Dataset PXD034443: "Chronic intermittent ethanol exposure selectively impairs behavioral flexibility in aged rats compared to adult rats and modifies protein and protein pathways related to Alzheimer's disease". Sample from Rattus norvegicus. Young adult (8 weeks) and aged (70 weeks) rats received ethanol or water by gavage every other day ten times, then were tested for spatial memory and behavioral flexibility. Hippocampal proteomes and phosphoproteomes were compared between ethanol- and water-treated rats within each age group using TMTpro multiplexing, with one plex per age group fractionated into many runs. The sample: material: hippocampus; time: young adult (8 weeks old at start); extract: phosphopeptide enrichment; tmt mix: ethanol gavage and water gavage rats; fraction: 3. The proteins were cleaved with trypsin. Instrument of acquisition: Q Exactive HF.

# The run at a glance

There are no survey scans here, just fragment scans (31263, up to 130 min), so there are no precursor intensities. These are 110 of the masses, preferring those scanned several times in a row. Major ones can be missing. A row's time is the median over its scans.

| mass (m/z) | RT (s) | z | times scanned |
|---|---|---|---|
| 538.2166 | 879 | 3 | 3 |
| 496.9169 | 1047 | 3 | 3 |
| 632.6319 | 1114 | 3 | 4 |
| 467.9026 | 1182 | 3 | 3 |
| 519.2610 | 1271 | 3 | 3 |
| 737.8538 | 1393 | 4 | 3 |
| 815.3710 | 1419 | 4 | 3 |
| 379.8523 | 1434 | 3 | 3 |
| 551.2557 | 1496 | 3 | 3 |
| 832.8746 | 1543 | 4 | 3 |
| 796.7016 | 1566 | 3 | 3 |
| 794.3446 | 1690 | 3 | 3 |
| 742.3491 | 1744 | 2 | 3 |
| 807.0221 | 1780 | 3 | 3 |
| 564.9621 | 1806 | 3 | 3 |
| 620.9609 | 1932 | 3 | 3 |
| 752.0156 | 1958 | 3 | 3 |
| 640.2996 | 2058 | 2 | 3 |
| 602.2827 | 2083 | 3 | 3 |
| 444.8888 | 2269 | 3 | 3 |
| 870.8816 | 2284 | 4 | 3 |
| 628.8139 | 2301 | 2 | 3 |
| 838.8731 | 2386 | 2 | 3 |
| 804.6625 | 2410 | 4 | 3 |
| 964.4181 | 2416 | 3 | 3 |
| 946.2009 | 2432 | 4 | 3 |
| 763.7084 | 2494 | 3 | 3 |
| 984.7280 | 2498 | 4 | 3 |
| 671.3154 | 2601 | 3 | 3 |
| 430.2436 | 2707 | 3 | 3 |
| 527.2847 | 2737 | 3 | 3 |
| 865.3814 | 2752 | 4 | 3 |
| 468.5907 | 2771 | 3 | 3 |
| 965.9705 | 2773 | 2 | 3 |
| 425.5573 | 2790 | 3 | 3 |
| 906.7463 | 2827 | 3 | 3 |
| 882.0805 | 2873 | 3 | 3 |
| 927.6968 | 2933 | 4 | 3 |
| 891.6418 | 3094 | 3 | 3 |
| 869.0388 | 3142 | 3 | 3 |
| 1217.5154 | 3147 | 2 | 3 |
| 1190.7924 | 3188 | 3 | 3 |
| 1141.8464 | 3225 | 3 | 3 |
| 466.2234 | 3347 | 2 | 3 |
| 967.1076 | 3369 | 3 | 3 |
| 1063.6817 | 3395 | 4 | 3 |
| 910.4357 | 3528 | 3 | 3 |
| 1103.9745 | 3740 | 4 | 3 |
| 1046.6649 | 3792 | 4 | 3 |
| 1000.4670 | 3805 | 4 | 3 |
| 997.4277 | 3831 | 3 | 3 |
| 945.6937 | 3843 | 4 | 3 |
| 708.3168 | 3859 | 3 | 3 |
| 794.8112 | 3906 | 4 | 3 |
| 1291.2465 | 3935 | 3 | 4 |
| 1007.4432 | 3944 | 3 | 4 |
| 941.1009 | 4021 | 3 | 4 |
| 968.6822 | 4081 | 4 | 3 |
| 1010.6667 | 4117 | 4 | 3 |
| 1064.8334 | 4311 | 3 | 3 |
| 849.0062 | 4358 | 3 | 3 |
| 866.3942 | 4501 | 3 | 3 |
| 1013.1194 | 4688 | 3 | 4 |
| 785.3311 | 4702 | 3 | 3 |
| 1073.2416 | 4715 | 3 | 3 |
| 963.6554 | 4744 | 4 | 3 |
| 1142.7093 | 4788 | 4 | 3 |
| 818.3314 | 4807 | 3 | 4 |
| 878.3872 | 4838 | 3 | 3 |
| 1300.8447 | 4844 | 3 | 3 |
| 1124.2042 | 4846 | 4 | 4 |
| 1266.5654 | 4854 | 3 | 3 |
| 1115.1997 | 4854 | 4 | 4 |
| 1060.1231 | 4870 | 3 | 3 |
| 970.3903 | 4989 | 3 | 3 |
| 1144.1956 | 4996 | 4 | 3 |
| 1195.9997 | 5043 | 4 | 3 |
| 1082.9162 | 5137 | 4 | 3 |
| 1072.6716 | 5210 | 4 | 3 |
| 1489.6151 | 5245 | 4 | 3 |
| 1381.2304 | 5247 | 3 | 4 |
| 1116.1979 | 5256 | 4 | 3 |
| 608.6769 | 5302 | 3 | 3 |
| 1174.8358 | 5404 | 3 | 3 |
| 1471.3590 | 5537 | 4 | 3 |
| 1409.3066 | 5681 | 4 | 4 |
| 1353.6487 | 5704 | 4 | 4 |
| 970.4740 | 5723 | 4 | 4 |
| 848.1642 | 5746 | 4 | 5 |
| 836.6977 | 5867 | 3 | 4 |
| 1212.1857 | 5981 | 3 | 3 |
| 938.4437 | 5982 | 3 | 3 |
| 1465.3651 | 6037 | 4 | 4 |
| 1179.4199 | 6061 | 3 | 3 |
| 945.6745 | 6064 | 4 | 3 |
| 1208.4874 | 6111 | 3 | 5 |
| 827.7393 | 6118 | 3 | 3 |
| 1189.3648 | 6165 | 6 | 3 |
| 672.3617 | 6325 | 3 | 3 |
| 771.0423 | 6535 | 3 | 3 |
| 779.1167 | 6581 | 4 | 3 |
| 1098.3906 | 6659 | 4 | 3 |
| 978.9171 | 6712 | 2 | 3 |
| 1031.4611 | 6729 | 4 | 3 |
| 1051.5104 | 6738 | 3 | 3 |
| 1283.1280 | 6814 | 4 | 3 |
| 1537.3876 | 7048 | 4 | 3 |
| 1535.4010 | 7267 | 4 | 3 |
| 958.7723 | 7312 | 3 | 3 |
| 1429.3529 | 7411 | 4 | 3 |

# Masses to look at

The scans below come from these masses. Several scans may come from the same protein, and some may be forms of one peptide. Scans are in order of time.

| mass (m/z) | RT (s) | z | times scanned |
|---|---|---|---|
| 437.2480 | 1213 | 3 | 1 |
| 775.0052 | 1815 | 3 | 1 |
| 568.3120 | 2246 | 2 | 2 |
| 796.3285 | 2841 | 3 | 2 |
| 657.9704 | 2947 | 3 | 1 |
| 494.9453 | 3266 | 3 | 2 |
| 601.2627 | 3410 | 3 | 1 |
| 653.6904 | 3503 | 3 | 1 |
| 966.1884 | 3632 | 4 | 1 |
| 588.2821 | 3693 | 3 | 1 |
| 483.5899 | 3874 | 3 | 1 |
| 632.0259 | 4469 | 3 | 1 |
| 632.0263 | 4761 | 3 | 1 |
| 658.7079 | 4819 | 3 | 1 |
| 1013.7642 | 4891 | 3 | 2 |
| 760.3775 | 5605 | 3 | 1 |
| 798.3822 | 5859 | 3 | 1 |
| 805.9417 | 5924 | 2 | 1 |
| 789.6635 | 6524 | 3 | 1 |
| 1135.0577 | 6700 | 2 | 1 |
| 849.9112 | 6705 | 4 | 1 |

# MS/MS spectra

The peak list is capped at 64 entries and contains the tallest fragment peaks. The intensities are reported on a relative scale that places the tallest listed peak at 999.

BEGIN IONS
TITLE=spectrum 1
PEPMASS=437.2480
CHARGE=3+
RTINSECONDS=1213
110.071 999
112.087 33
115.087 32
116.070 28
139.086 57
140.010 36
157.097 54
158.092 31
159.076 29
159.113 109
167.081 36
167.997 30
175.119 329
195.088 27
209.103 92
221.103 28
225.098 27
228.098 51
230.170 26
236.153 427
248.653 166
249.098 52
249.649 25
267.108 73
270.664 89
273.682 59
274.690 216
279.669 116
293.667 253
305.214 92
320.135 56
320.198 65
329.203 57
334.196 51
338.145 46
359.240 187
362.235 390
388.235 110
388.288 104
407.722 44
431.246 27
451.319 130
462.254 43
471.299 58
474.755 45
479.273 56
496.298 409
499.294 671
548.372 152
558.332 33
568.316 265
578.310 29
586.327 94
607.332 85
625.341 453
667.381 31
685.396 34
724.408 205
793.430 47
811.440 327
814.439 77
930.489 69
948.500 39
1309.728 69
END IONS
Interpreted peaks: 110.071 is H immonium | 112.087 is R-NH3 immonium | 158.092 is y1-NH3 | 175.119 is y1 | 209.103 is int(HA) | 225.098 is int(HS) | 248.653 is y4^2 | 249.098 is int(EH-H2O) | 267.108 is int(EH) | 293.667 is b3^2 | 305.214 is cleaved tag | 320.135 is int(EHA-H2O) | 334.196 is b4-H2O^2 | 338.145 is int(EHA) | 359.240 is y3 | 362.235 is b1 | 407.722 is b5^2 | 431.246 is precursor-H2O^3 | 471.299 is a2 | 474.755 is y8^2 | 479.273 is y4-NH3 | 496.298 is y4 | 499.294 is b2 | 558.332 is a3 | 568.316 is b8^2 | 586.327 is b3 | 607.332 is y5-H2O | 625.341 is y5 | 667.381 is b4-H2O | 685.396 is b4 | 724.408 is y6 | 793.430 is y7-H2O | 811.440 is y7 | 814.439 is b5 | 930.489 is y8-H2O | 948.500 is y8 | 1309.728 is precursor
Sequence: [TMTpro]-GHSVEHALR
ID confidence: confident
Not ruled out: none close

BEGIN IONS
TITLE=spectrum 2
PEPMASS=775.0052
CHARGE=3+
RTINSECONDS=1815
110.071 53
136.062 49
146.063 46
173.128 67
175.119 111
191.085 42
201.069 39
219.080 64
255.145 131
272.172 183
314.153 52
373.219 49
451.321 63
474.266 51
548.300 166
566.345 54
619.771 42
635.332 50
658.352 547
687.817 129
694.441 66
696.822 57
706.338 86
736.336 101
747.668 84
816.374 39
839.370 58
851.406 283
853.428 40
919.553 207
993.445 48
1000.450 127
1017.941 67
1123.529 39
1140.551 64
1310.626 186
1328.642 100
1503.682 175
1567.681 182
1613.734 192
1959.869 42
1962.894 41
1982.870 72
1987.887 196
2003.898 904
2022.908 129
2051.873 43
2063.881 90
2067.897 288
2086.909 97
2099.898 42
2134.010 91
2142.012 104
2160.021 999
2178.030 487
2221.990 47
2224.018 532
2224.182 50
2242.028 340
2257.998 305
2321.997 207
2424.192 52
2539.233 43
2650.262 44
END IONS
Interpreted peaks: 175.119 is y1 | 255.145 is y2-NH3 | 272.172 is y2 | 373.219 is y3 | 474.266 is y4 | 548.300 is b3 | 619.771 is y10^2 | 635.332 is b4 | 658.352 is y6 | 687.817 is y12-H3PO4^2 | 839.370 is y15-H3PO4^2 | 851.406 is b6 | 1140.551 is y10-H3PO4 | 1567.681 is b12-H3PO4
Sequence: [TMTpro]-AGDSTDM[Oxidation]SPC[Carbamidomethyl]RS[Phospho]PSTTPR
ID confidence: confident
Not ruled out: none close

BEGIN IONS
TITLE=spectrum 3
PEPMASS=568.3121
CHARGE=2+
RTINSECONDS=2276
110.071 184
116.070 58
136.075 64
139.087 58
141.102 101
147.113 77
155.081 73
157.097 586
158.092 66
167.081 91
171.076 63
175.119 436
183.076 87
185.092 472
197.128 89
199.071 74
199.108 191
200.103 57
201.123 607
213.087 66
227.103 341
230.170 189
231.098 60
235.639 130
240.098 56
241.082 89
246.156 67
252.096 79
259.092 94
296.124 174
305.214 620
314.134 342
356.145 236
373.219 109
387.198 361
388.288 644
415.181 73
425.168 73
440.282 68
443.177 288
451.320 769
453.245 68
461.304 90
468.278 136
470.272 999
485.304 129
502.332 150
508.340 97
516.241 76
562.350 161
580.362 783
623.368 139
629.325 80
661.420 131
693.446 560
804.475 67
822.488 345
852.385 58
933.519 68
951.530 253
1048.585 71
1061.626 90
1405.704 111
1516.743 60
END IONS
Interpreted peaks: 305.214 is cleaved tag | 356.145 is b3 | 415.181 is a4 | 425.168 is b4-H2O | 443.177 is b4 | 451.320 is y1 | 562.350 is y2-H2O | 580.362 is y2 | 693.446 is y3
Sequence: [Acetyl]-EPSSIEK[TMTpro]
ID confidence: possible
Not ruled out: none close

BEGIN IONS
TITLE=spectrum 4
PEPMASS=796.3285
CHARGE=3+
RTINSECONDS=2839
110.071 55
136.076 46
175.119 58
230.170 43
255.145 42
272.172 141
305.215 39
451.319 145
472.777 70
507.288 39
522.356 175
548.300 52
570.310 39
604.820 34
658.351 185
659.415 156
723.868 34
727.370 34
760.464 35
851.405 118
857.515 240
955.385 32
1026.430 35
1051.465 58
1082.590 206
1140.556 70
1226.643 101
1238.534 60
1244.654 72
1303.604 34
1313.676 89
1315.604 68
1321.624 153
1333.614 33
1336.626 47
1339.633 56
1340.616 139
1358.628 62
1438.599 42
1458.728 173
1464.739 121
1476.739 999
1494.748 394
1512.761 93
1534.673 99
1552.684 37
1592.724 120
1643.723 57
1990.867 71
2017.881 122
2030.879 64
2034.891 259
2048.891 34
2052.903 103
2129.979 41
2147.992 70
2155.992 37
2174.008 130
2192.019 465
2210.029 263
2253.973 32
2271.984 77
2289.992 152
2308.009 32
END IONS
Compared with scan 2, this peptide measures about 63.97 Da heavier. Recurring here: that scan's b3, b6, y1, y2 and y6.
Interpreted peaks: 175.119 is y1 | 255.145 is y2-NH3 | 272.172 is y2 | 305.215 is cleaved tag | 548.300 is b3 | 658.351 is y6 | 727.370 is y7-H3PO4 | 851.405 is b6 | 1051.465 is b8-H3PO4 | 1140.556 is y10-H3PO4 | 1238.534 is y10 | 1438.599 is y12-H3PO4
Sequence: [TMTpro]-AGDSTDMS[Phospho]PC[Carbamidomethyl]RS[Phospho]PSTTPR
ID confidence: likely
Not ruled out: [TMTpro]-AGDS[Phospho]TDMSPC[Carbamidomethyl]RS[Phospho]PSTTPR [unlikely]

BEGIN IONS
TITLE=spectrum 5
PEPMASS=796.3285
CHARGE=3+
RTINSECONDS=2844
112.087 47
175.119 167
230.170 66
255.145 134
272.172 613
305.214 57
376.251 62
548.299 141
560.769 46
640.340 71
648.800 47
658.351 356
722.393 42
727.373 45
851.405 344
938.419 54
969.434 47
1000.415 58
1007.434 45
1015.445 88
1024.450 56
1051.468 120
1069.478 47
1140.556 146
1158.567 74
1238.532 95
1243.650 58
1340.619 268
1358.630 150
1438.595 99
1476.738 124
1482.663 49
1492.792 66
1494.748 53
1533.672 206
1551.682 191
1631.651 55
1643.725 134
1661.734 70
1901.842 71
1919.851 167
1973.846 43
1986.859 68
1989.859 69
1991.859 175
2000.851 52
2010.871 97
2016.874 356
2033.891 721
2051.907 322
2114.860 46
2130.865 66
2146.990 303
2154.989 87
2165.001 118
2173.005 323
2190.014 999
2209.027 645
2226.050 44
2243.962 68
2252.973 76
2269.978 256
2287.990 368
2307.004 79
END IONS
Against scan 2, the neutral mass is about 63.97 Da heavier. Shared peaks include scan 2's b3, b6, y1, y2 and y6.
Interpreted peaks: 112.087 is R-NH3 immonium | 175.119 is y1 | 255.145 is y2-NH3 | 272.172 is y2 | 305.214 is cleaved tag | 376.251 is b1 | 548.299 is b3 | 640.340 is y6-H2O | 658.351 is y6 | 727.373 is y7-H3PO4 | 851.405 is b6 | 1051.468 is b8-H3PO4 | 1140.556 is y10-H3PO4 | 1238.532 is y10 | 1438.595 is y12-H3PO4 | 1631.651 is b12-H3PO4
Sequence: [TMTpro]-AGDSTDMS[Phospho]PC[Carbamidomethyl]RS[Phospho]PSTTPR
ID confidence: likely
Not ruled out: [TMTpro]-AGDS[Phospho]TDMSPC[Carbamidomethyl]RS[Phospho]PSTTPR [unlikely]

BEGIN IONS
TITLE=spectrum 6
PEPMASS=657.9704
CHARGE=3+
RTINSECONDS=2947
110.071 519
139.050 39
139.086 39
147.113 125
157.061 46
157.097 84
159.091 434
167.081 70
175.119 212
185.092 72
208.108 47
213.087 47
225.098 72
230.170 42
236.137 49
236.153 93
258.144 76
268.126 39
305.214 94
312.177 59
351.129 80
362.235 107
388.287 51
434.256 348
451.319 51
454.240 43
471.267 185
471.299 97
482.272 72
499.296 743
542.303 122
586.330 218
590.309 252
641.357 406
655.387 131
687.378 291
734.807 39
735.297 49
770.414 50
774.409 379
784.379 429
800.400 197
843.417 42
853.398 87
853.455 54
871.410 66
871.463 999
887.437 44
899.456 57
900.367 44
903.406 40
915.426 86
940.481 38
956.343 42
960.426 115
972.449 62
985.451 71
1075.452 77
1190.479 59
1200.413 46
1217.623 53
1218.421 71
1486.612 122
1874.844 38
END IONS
Interpreted peaks: 157.097 is int(PS-CO) | 167.081 is int(PS-H2O) | 175.119 is y1 | 185.092 is int(PS) | 213.087 is int(PN[Deamidated]) | 305.214 is cleaved tag | 434.256 is b1 | 482.272 is y5-NH3 | 499.296 is y5 | 586.330 is y6 | 590.309 is b3-H3PO4 | 687.378 is y7 | 774.409 is y8 | 853.455 is y9-H2O | 871.463 is y9 | 900.367 is b5
Sequence: [TMTpro]-ESS[Phospho]PN[Deamidated]SNPSTSPGGIR
ID confidence: probable
Not ruled out: [TMTpro]-ESS[Phospho]PNSN[Deamidated]PSTSPGGIR [unlikely]

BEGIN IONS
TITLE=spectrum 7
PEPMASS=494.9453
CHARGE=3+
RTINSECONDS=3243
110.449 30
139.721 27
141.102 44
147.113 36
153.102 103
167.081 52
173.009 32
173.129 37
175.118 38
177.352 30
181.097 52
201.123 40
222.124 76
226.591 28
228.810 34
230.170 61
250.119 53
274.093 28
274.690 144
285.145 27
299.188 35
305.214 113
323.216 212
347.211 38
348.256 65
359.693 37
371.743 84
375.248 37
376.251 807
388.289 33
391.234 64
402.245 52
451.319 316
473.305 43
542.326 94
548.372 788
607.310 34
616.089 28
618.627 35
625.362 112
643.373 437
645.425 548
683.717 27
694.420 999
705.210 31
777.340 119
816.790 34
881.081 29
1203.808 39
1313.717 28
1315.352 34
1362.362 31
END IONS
Interpreted peaks: 274.690 is y2^2 | 305.214 is cleaved tag | 323.216 is y3^2 | 348.256 is a1 | 371.743 is y4^2 | 376.251 is b1 | 451.319 is y1 | 473.305 is b2 | 542.326 is b3-H3PO4 | 548.372 is y2 | 643.373 is b4-H3PO4 | 645.425 is y3
Sequence: [TMTpro]-APS[Phospho]TPPPK[TMTpro]
ID confidence: possible
Not ruled out: [TMTpro]-APST[Phospho]PPPK[TMTpro] [possible]

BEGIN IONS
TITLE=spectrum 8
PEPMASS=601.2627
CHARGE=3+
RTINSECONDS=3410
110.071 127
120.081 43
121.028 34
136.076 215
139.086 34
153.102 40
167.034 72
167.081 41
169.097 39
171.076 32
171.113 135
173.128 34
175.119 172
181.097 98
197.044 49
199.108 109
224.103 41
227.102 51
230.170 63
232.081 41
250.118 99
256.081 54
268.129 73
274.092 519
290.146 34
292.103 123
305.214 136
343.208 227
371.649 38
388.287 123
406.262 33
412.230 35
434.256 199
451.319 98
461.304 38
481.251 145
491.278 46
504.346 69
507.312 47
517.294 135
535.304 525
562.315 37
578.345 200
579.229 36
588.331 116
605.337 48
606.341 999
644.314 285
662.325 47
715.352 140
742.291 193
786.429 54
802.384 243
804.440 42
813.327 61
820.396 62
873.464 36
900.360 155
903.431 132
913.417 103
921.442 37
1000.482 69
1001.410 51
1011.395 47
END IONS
Interpreted peaks: 136.076 is Y immonium | 169.097 is int(AP) | 171.113 is int(PT-CO) | 175.119 is y1 | 181.097 is int(PT-H2O) | 199.108 is int(PT) | 305.214 is cleaved tag | 343.208 is y3 | 371.649 is y6-H3PO4^2 | 406.262 is a1 | 412.230 is y4-H3PO4 | 434.256 is b1 | 507.312 is a2 | 517.294 is b2-H2O | 535.304 is b2 | 578.345 is a3 | 579.229 is y5-H3PO4 | 588.331 is b3-H2O | 606.341 is b3 | 742.291 is y6-H3PO4 | 786.429 is b5-H2O | 804.440 is b5 | 813.327 is y7-H3PO4 | 873.464 is b6-H2O | 900.360 is y8-H3PO4 | 1001.410 is y9-H3PO4
Sequence: [TMTpro]-ETAPTSAYS[Phospho]S[Phospho]PAR
ID confidence: probable
Not ruled out: none close

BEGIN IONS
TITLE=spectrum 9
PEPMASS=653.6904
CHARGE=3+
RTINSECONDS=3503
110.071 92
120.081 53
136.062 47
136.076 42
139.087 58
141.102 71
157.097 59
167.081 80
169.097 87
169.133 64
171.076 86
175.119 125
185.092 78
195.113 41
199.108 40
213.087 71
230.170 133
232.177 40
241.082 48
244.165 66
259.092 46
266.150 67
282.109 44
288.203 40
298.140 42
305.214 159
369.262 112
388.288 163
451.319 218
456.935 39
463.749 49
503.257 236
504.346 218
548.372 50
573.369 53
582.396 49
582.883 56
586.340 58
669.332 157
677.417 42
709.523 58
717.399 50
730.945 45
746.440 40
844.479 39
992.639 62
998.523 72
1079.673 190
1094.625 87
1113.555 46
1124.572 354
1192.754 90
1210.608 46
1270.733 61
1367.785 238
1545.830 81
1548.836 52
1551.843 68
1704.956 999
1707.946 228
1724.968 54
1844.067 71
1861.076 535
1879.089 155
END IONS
Interpreted peaks: 175.119 is y1 | 305.214 is cleaved tag | 369.262 is b1^2 | 503.257 is y5 | 669.332 is y7-H3PO4 | 709.523 is a1 | 992.639 is b4 | 1079.673 is b5 | 1124.572 is y12-H3PO4 | 1192.754 is b6
Sequence: [TMTpro]-K[TMTpro]PSASLPS[Phospho]PSGSR
ID confidence: confident
Not ruled out: none close

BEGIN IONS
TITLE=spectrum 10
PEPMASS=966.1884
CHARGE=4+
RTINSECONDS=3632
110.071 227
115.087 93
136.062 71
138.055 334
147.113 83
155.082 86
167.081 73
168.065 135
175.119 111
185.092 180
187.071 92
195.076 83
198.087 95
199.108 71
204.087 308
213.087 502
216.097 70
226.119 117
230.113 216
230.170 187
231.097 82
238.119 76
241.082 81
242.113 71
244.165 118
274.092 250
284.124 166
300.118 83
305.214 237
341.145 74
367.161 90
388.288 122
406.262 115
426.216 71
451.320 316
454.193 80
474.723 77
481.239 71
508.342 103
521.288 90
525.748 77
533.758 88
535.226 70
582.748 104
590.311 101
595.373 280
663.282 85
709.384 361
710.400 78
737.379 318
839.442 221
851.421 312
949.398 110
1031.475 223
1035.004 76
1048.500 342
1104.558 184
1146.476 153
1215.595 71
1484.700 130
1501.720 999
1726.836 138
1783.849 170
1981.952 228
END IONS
Interpreted peaks: 110.071 is H immonium | 155.082 is int(GP) | 167.081 is int(SP-H2O) | 185.092 is int(SP) | 187.071 is int(DA) | 198.087 is int(NT-H2O) | 199.108 is int(PT) | 213.087 is int(PD) | 216.097 is int(NT) | 226.119 is int(PQ) | 284.124 is int(PDA) | 300.118 is int(SPD) | 305.214 is cleaved tag | 406.262 is b1 | 451.320 is y1 | 481.239 is int(PTGPQ) | 508.342 is y2 | 521.288 is b2 | 535.226 is int(PGDQH) | 590.311 is b3-H3PO4 | 595.373 is y3 | 663.282 is int(PGDQHQ) | 710.400 is y4 | 737.379 is b4-H3PO4 | 839.442 is y5 | 851.421 is b5-H3PO4 | 949.398 is b5 | 1035.004 is y17^2 | 1104.558 is y7 | 1146.476 is b7-H2O | 1215.595 is y8-NH3 | 1484.700 is y11-NH3 | 1501.720 is y11 | 1726.836 is y13 | 1783.849 is y14 | 1981.952 is y16
Sequence: [TMTpro]-TDS[Phospho]FNNTASSPDATSPTGPQPGDQHQEDSGK[TMTpro]
ID confidence: confident
Not ruled out: none close

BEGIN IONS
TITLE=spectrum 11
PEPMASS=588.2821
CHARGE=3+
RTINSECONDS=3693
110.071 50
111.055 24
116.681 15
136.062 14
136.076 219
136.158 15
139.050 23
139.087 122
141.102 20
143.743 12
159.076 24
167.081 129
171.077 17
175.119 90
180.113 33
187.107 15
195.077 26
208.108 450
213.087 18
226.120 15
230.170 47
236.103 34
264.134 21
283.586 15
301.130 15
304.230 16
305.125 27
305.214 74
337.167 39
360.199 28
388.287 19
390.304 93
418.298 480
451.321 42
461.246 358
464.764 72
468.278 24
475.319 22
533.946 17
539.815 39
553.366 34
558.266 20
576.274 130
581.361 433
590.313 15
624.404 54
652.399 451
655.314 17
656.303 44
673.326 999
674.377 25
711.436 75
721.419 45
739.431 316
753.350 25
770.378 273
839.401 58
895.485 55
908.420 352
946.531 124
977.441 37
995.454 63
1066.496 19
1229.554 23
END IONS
Interpreted peaks: 136.076 is Y immonium | 159.076 is int(AS) | 175.119 is y1 | 213.087 is int(PD) | 305.214 is cleaved tag | 337.167 is y6^2 | 360.199 is y3 | 390.304 is a1 | 418.298 is b1 | 461.246 is y4 | 553.366 is a2 | 558.266 is y5-H2O | 576.274 is y5 | 581.361 is b2 | 624.404 is a3 | 652.399 is b3 | 655.314 is y6-H2O | 656.303 is y6-NH3 | 673.326 is y6 | 711.436 is a4 | 721.419 is b4-H2O | 739.431 is b4 | 753.350 is y7-NH3 | 770.378 is y7 | 839.401 is y8-H3PO4 | 895.485 is b6-H3PO4
Sequence: [TMTpro]-IYASSS[Phospho]PPDTGQR
ID confidence: probable
Not ruled out: none close

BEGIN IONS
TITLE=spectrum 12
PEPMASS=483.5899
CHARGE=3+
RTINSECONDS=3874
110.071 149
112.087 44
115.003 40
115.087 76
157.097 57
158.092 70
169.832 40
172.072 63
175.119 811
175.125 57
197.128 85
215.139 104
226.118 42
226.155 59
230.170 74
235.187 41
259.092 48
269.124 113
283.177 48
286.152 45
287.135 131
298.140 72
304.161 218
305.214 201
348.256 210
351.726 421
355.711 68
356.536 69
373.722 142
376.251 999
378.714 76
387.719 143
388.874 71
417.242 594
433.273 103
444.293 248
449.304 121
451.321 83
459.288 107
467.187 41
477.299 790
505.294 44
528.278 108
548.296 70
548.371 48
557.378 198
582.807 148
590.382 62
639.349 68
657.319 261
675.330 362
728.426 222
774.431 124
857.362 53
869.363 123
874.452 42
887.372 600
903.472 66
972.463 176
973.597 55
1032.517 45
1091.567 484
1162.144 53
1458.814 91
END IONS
Interpreted peaks: 112.087 is R-NH3 immonium | 158.092 is y1-NH3 | 175.119 is y1 | 197.128 is int(TI-H2O) | 215.139 is int(TI) | 259.092 is int(EE) | 286.152 is y2-H2O | 287.135 is y2-NH3 | 298.140 is int(IS[Dehydrated]D) | 304.161 is y2 | 305.214 is cleaved tag | 348.256 is a1 | 376.251 is b1 | 417.242 is y3 | 449.304 is a2 | 459.288 is b2-H2O | 477.299 is b2 | 528.278 is y4-H2O | 590.382 is b3 | 657.319 is y5-H2O | 675.330 is y5 | 774.431 is b5 | 903.472 is b6 | 972.463 is y8 | 1032.517 is b7
Sequence: [TMTpro]-ATIS[Dehydrated]DEEIER
ID confidence: likely
Not ruled out: [TMTpro]-ATISD[Dehydrated]EEIER [unlikely]

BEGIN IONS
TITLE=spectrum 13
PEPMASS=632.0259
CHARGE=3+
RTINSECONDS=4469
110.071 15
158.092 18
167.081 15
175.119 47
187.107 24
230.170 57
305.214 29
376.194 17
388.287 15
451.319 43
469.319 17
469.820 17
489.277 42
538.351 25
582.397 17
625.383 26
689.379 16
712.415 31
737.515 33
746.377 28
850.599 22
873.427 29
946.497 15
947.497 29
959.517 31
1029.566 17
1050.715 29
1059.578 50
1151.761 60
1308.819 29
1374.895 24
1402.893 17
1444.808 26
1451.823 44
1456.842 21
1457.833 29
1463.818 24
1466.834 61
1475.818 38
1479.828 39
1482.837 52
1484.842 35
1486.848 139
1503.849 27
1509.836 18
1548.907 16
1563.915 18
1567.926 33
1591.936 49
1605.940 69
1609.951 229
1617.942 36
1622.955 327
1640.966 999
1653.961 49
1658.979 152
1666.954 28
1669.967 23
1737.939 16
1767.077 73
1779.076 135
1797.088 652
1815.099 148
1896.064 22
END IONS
Interpreted peaks: 158.092 is y1-NH3 | 175.119 is y1 | 305.214 is cleaved tag | 376.194 is y3 | 469.319 is b3^2 | 469.820 is b3^2 iso1 | 489.277 is y4 | 737.515 is b1 | 746.377 is y7-H3PO4 | 850.599 is b2 | 946.497 is y9-H3PO4 | 1050.715 is b4 | 1059.578 is y10-H3PO4 | 1151.761 is b5
Sequence: [TMTpro]-K[TMTpro]LSLTSS[Phospho]LNSR
ID confidence: possible
Not ruled out: [TMTpro]-K[TMTpro]LSLTS[Phospho]SLNSR [possible]

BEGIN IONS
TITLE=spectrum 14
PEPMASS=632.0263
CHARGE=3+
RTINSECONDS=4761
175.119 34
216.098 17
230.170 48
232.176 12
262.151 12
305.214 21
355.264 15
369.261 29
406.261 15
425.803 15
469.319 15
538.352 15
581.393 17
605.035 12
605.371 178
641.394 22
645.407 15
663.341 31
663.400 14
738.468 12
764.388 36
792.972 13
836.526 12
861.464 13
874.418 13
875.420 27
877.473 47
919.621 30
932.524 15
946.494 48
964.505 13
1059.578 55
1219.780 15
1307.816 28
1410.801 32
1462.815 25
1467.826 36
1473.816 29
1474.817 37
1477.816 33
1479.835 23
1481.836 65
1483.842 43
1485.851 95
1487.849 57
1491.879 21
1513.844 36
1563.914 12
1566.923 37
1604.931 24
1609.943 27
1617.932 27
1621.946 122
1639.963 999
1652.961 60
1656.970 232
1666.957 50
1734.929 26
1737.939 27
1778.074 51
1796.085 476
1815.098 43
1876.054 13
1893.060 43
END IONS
Interpreted peaks: 175.119 is y1 | 262.151 is y2 | 305.214 is cleaved tag | 369.261 is b1^2 | 425.803 is b2^2 | 663.341 is y6 | 764.388 is y7 | 877.473 is y8 | 919.621 is b3-H3PO4 | 946.494 is y9-H3PO4 | 1059.578 is y10-H3PO4 | 1307.816 is b7-H3PO4
Sequence: [TMTpro]-K[TMTpro]LS[Phospho]LTSSLNSR
ID confidence: probable
Not ruled out: none close

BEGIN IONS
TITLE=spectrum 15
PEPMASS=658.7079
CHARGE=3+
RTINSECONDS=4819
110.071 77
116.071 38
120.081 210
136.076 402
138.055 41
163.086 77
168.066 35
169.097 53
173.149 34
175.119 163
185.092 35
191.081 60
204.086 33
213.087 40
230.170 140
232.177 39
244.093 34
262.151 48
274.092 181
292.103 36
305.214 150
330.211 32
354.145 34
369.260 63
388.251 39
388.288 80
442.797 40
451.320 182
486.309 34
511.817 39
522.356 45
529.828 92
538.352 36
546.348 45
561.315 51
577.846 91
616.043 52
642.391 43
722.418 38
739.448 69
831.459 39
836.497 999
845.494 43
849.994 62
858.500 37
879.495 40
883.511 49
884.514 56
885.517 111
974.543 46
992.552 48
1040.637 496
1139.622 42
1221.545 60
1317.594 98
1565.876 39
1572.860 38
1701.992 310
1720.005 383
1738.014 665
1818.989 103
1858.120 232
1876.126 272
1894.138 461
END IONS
Interpreted peaks: 120.081 is F immonium | 175.119 is y1 | 262.151 is y2 | 305.214 is cleaved tag | 369.260 is b1^2 | 442.797 is b2^2 | 486.309 is b3^2 | 642.391 is y6 | 722.418 is y7-NH3 | 739.448 is y7 | 836.497 is y8 | 992.552 is y10-H3PO4 | 1040.637 is b4-H3PO4 | 1139.622 is y11-H3PO4
Sequence: [TMTpro]-K[TMTpro]FSS[Phospho]PPPLAVSR
ID confidence: probable
Not ruled out: none close

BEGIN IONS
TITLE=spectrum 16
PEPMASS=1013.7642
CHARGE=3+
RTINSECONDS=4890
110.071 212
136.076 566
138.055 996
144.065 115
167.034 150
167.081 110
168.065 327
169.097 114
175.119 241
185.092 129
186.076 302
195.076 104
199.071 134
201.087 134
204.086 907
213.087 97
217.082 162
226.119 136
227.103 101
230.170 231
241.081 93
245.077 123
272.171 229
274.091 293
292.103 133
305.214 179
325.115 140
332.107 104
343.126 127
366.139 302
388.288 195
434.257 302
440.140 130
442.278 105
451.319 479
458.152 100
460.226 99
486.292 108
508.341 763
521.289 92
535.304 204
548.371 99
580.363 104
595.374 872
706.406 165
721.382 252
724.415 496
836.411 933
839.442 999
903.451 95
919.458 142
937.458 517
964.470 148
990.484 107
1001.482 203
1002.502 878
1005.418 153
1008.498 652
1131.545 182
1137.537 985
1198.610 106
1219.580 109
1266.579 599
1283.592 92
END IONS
Interpreted peaks: 136.076 is Y immonium | 199.071 is int(DT-H2O) | 201.087 is int(AE) | 217.082 is int(DT) | 245.077 is int(ED) | 305.214 is cleaved tag | 332.107 is int(DSE) | 434.257 is b1 | 451.319 is y1 | 508.341 is y2 | 535.304 is b2 | 595.374 is y3 | 706.406 is y4-H2O | 721.382 is b3 | 724.415 is y4 | 836.411 is b4 | 839.442 is y5 | 937.458 is b5 | 990.484 is b6-H2O | 1002.502 is y6 | 1008.498 is b6 | 1131.545 is y7 | 1137.537 is b7 | 1266.579 is b8
Sequence: [TMTpro]-ETWDTAEEDS[Phospho]GTDSEYDESGK[TMTpro]
ID confidence: possible
Not ruled out: [TMTpro]-ETWDTAEEDSGTDS[Phospho]EYDESGK[TMTpro] [unlikely]; [TMTpro]-ETWDTAEEDSGT[Phospho]DSEYDESGK[TMTpro] [unlikely]

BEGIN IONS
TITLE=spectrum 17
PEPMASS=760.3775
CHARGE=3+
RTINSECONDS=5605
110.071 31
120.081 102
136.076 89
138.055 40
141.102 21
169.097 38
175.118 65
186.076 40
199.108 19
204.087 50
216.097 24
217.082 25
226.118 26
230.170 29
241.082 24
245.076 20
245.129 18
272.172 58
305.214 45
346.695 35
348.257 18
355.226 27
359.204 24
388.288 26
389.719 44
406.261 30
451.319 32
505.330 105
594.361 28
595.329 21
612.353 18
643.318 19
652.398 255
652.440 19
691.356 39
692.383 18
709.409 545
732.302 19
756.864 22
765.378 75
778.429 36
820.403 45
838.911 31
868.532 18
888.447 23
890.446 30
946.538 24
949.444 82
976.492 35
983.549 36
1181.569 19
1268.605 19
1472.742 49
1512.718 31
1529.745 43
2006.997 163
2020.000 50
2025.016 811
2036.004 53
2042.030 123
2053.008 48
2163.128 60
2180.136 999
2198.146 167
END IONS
Interpreted peaks: 120.081 is F immonium | 136.076 is Y immonium | 175.118 is y1 | 272.172 is y2 | 305.214 is cleaved tag | 346.695 is y6-NH3^2 | 359.204 is y3 | 389.719 is y7-H3PO4^2 | 406.261 is b1 | 505.330 is b2 | 595.329 is y5-NH3 | 612.353 is y5 | 643.318 is y11-H3PO4^2 | 652.398 is b3 | 692.383 is y6-NH3 | 709.409 is y6 | 765.378 is y13-H3PO4^2 | 778.429 is y7-H3PO4 | 838.911 is y14-H3PO4^2 | 888.447 is y15-H3PO4^2 | 983.549 is b6 | 1472.742 is b10-H3PO4 | 1529.745 is y13-H3PO4
Sequence: [TMTpro]-TVFPFSYQES[Phospho]PPRSPR
ID confidence: confident
Not ruled out: none close

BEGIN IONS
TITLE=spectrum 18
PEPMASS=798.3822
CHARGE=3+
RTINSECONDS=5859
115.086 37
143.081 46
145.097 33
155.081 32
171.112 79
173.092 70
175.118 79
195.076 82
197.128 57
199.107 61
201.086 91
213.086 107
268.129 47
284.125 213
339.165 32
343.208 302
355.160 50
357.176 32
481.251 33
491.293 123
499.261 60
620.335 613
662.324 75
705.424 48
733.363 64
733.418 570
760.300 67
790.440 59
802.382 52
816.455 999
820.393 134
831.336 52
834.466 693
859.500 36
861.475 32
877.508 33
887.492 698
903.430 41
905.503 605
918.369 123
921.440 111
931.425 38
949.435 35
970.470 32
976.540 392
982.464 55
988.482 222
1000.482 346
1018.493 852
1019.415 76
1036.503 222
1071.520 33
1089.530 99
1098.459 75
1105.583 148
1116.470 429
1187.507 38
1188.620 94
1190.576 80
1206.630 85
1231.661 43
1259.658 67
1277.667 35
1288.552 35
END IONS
Interpreted peaks: 115.086 is int(AA-CO) | 143.081 is int(AA) | 145.097 is int(TA-CO) | 155.081 is int(TA-H2O) | 171.112 is int(PT-CO) | 173.092 is int(TA) | 175.118 is y1 | 199.107 is int(PT) | 201.086 is int(AE) | 343.208 is y3 | 357.176 is int(APTS) | 491.293 is b1 | 499.261 is y5-H3PO4 | 620.335 is b2 | 662.324 is y6-H3PO4 | 705.424 is a3 | 733.363 is y7-H3PO4 | 733.418 is b3 | 760.300 is y6 | 816.455 is b4-H2O | 820.393 is y8-H3PO4 | 831.336 is y7 | 834.466 is b4 | 877.508 is a5 | 887.492 is b5-H2O | 905.503 is b5 | 918.369 is y8 | 921.440 is y9-H3PO4 | 976.540 is b6 | 1018.493 is y10-H3PO4 | 1019.415 is y9 | 1089.530 is y11-H3PO4 | 1098.459 is y10-H2O | 1105.583 is b7 | 1116.470 is y10 | 1187.507 is y11 | 1188.620 is b8-H2O | 1190.576 is y12-H3PO4 | 1206.630 is b8 | 1259.658 is b9-H2O | 1277.667 is b9 | 1288.552 is y12
Sequence: [TMTpro]-WEITAAETAPTSAYSS[Phospho]PAR
ID confidence: probable
Not ruled out: [TMTpro]-WEITAAETAPTSAYS[Phospho]SPAR [unlikely]

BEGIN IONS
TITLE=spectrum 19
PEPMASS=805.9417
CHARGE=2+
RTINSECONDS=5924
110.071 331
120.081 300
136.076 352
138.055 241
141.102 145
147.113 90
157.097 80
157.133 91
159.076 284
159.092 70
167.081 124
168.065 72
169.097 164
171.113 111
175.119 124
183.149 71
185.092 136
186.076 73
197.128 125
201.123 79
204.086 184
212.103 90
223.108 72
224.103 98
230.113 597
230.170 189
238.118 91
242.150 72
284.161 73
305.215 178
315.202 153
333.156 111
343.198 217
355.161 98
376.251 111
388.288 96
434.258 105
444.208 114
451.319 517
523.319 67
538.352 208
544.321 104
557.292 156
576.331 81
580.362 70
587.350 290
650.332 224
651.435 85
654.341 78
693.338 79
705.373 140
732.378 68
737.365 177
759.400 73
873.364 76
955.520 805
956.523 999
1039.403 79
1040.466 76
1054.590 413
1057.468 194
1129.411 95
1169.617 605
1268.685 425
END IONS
Interpreted peaks: 110.071 is H immonium | 159.092 is W immonium | 305.215 is cleaved tag | 451.319 is y1 | 538.352 is y2 | 557.292 is b2 | 1054.590 is y6 | 1169.617 is y7
Sequence: [TMTpro]-HDQWTTSK[TMTpro]
ID confidence: possible
Not ruled out: none close

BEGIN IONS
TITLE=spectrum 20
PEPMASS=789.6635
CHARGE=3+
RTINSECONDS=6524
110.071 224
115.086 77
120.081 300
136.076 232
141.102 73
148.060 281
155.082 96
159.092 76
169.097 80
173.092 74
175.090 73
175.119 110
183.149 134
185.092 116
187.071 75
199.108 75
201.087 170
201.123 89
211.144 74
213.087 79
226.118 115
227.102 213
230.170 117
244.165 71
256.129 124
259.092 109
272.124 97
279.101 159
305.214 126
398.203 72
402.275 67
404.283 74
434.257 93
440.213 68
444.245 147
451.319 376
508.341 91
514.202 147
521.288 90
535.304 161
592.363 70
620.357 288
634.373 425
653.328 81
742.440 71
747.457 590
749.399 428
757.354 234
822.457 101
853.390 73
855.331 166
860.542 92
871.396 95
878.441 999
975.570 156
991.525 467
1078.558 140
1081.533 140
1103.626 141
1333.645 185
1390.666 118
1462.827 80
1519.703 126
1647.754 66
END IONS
Interpreted peaks: 148.060 is y1 | 272.124 is int(EAA) | 279.101 is y2 | 305.214 is cleaved tag | 434.257 is b1 | 521.288 is b2 | 592.363 is a3 | 620.357 is b3 | 749.399 is b4 | 878.441 is b5 | 991.525 is b6 | 1078.558 is b7 | 1333.645 is b10-H3PO4 | 1390.666 is b11-H3PO4 | 1519.703 is b12-H3PO4
Sequence: [TMTpro]-ESVEELSDS[Phospho]AGEEAAEAME
ID confidence: probable
Not ruled out: none close

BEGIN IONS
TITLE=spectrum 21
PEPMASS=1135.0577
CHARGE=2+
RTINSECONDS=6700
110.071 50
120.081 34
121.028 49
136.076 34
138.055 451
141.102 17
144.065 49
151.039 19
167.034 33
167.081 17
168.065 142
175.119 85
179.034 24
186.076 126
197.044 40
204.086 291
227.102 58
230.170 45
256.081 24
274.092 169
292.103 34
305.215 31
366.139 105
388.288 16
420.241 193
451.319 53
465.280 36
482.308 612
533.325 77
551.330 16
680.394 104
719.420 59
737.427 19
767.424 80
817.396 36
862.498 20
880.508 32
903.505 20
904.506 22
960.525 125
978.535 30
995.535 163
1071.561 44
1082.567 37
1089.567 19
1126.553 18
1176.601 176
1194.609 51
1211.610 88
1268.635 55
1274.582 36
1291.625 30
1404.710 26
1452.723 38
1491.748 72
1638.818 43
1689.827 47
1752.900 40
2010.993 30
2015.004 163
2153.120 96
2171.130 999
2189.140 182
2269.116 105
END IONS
Interpreted peaks: 120.081 is F immonium | 175.119 is y1 | 305.215 is cleaved tag | 420.241 is b1 | 465.280 is y4-NH3 | 482.308 is y4 | 533.325 is b2 | 551.330 is y5-H3PO4 | 680.394 is b3 | 719.420 is y7-H3PO4 | 767.424 is b4 | 817.396 is y7 | 862.498 is b5-H2O | 880.508 is b5 | 903.505 is y9-H3PO4 | 904.506 is y9-H3PO4 iso1 | 960.525 is y10-H3PO4 | 995.535 is b6 | 1082.567 is b7 | 1089.567 is y11-H3PO4 | 1126.553 is precursor-NH3^2 | 1176.601 is y12-H3PO4 | 1211.610 is b8 | 1268.635 is b9 | 1274.582 is y12 | 1291.625 is y13-H3PO4 | 1404.710 is y14-H3PO4 | 1452.723 is b11 | 1491.748 is y15-H3PO4 | 1638.818 is y16-H3PO4 | 1689.827 is b14-H3PO4 | 2269.116 is precursor
Sequence: [TMTpro]-DLFSLDSEGPSPAS[Phospho]PPLR
ID confidence: confident
Not ruled out: none close

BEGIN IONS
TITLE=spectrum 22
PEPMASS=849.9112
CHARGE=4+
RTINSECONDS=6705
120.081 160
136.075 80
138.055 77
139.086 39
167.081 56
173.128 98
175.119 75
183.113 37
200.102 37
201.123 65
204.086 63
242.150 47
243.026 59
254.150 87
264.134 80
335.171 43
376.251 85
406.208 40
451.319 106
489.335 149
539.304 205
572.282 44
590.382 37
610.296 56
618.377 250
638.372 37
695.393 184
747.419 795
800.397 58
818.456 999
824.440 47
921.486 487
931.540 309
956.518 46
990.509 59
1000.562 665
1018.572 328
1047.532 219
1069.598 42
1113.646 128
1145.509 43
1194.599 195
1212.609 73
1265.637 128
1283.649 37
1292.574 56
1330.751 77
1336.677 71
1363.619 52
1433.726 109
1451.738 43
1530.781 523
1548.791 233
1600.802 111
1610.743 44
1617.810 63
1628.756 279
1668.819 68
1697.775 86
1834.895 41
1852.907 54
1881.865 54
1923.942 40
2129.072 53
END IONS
Interpreted peaks: 120.081 is F immonium | 173.128 is int(LS-CO) | 175.119 is y1 | 183.113 is int(LS-H2O) | 200.102 is int(QA) | 201.123 is int(LS) | 242.150 is int(IQ) | 376.251 is b1 | 489.335 is b2 | 539.304 is y5 | 590.382 is a3 | 618.377 is b3 | 638.372 is y6 | 695.393 is y7 | 747.419 is b4 | 818.456 is b5 | 824.440 is y8 | 921.486 is y9 | 931.540 is b6 | 990.509 is y10-H3PO4 | 1000.562 is b7-H2O | 1018.572 is b7 | 1047.532 is y11-H3PO4 | 1113.646 is b8-H2O | 1145.509 is y11 | 1194.599 is y12-H3PO4 | 1265.637 is y13-H3PO4 | 1292.574 is y12 | 1330.751 is b10 | 1336.677 is y14-H3PO4 | 1363.619 is y13 | 1433.726 is y15-H3PO4 | 1530.781 is y16-H3PO4 | 1610.743 is y16-H2O | 1628.756 is y16 | 1697.775 is y17-H3PO4 | 1881.865 is y19-H3PO4
Sequence: [TMTpro]-ALEEALSIQASPSS[Phospho]PPAAFGS[Phospho]PEGVGGHLR
ID confidence: likely
Not ruled out: [TMTpro]-ALEEALSIQAS[Phospho]PSSPPAAFGS[Phospho]PEGVGGHLR [unlikely]; [TMTpro]-ALEEALSIQASPS[Phospho]SPPAAFGS[Phospho]PEGVGGHLR [unlikely]

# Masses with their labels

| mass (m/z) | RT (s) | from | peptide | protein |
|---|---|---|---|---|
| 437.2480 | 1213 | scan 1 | [TMTpro]-GHSVEHALR | Hspa12a |
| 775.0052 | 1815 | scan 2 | [TMTpro]-AGDSTDM[Oxidation]SPC[Carbamidomethyl]RS[Phospho]PSTTPR | Rasgrf2 |
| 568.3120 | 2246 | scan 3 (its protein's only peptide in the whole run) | [Acetyl]-EPSSIEK[TMTpro] (uncertain) | Psma5, if the peptide is right (rests on one peptide) |
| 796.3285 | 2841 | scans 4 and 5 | [TMTpro]-AGDSTDMS[Phospho]PC[Carbamidomethyl]RS[Phospho]PSTTPR (site uncertain) | Rasgrf2 |
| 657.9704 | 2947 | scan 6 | [TMTpro]-ESS[Phospho]PN[Deamidated]SNPSTSPGGIR | Prkag2 |
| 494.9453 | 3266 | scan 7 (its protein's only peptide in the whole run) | [TMTpro]-APS[Phospho]TPPPK[TMTpro] (site uncertain) | Scaf1 (rests on one peptide) |
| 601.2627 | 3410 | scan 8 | [TMTpro]-ETAPTSAYS[Phospho]S[Phospho]PAR | Hspa12a |
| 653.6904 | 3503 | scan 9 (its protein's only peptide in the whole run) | [TMTpro]-K[TMTpro]PSASLPS[Phospho]PSGSR | Eml1 (rests on one peptide) |
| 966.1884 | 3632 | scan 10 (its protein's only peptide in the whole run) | [TMTpro]-TDS[Phospho]FNNTASSPDATSPTGPQPGDQHQEDSGK[TMTpro] | Arhgap25 (rests on one peptide) |
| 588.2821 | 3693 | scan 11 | [TMTpro]-IYASSS[Phospho]PPDTGQR | Prkag2 |
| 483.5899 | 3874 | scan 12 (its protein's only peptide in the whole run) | [TMTpro]-ATIS[Dehydrated]DEEIER (site uncertain) | Chmp2b (rests on one peptide) |
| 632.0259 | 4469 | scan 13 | [TMTpro]-K[TMTpro]LSLTSS[Phospho]LNSR (site uncertain) | Rasgrf2 |
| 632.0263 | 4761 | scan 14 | [TMTpro]-K[TMTpro]LS[Phospho]LTSSLNSR | Rasgrf2 |
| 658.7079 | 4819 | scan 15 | [TMTpro]-K[TMTpro]FSS[Phospho]PPPLAVSR | Rasgrf2 |
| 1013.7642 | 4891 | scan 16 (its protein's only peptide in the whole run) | [TMTpro]-ETWDTAEEDS[Phospho]GTDSEYDESGK[TMTpro] (site uncertain) | Usp47 (rests on one peptide) |
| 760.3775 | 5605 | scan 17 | [TMTpro]-TVFPFSYQES[Phospho]PPRSPR | Prkag2 |
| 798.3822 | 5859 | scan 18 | [TMTpro]-WEITAAETAPTSAYSS[Phospho]PAR (site uncertain) | Hspa12a |
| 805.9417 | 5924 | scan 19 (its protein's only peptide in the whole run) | [TMTpro]-HDQWTTSK[TMTpro] (only a guess) | Ccdc183, if the peptide is right (rests on one peptide) |
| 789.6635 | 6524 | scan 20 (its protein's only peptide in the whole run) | [TMTpro]-ESVEELSDS[Phospho]AGEEAAEAME | Pop5 (rests on one peptide) |
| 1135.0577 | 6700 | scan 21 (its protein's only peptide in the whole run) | [TMTpro]-DLFSLDSEGPSPAS[Phospho]PPLR | Pagr1 (rests on one peptide) |
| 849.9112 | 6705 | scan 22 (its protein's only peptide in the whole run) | [TMTpro]-ALEEALSIQASPSS[Phospho]PPAAFGS[Phospho]PEGVGGHLR (site uncertain) | Tnip1 (rests on one peptide) |

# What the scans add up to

- Scans 1, 8 and 18: 3 peptides of Heat shock 70 kDa protein 12A (Hspa12a, A0A8I6A691). These scans cover residues 25-43 and 434-442 of its 691 residues.
- Scans 2, 4, 5, 13, 14 and 15: 3 peptides of Ras-specific guanine nucleotide-releasing factor 2 (Rasgrf2, Q99JE4). These scans cover residues 723-734, 743-753 and 794-811 of its 1190 residues.
- Scans 6, 11 and 17: 3 peptides of Protein kinase AMP-activated non-catalytic subunit gamma 2 (Prkag2, A0A140UHX4). These scans cover residues 104-119, 133-148 and 191-203 of its 567 residues.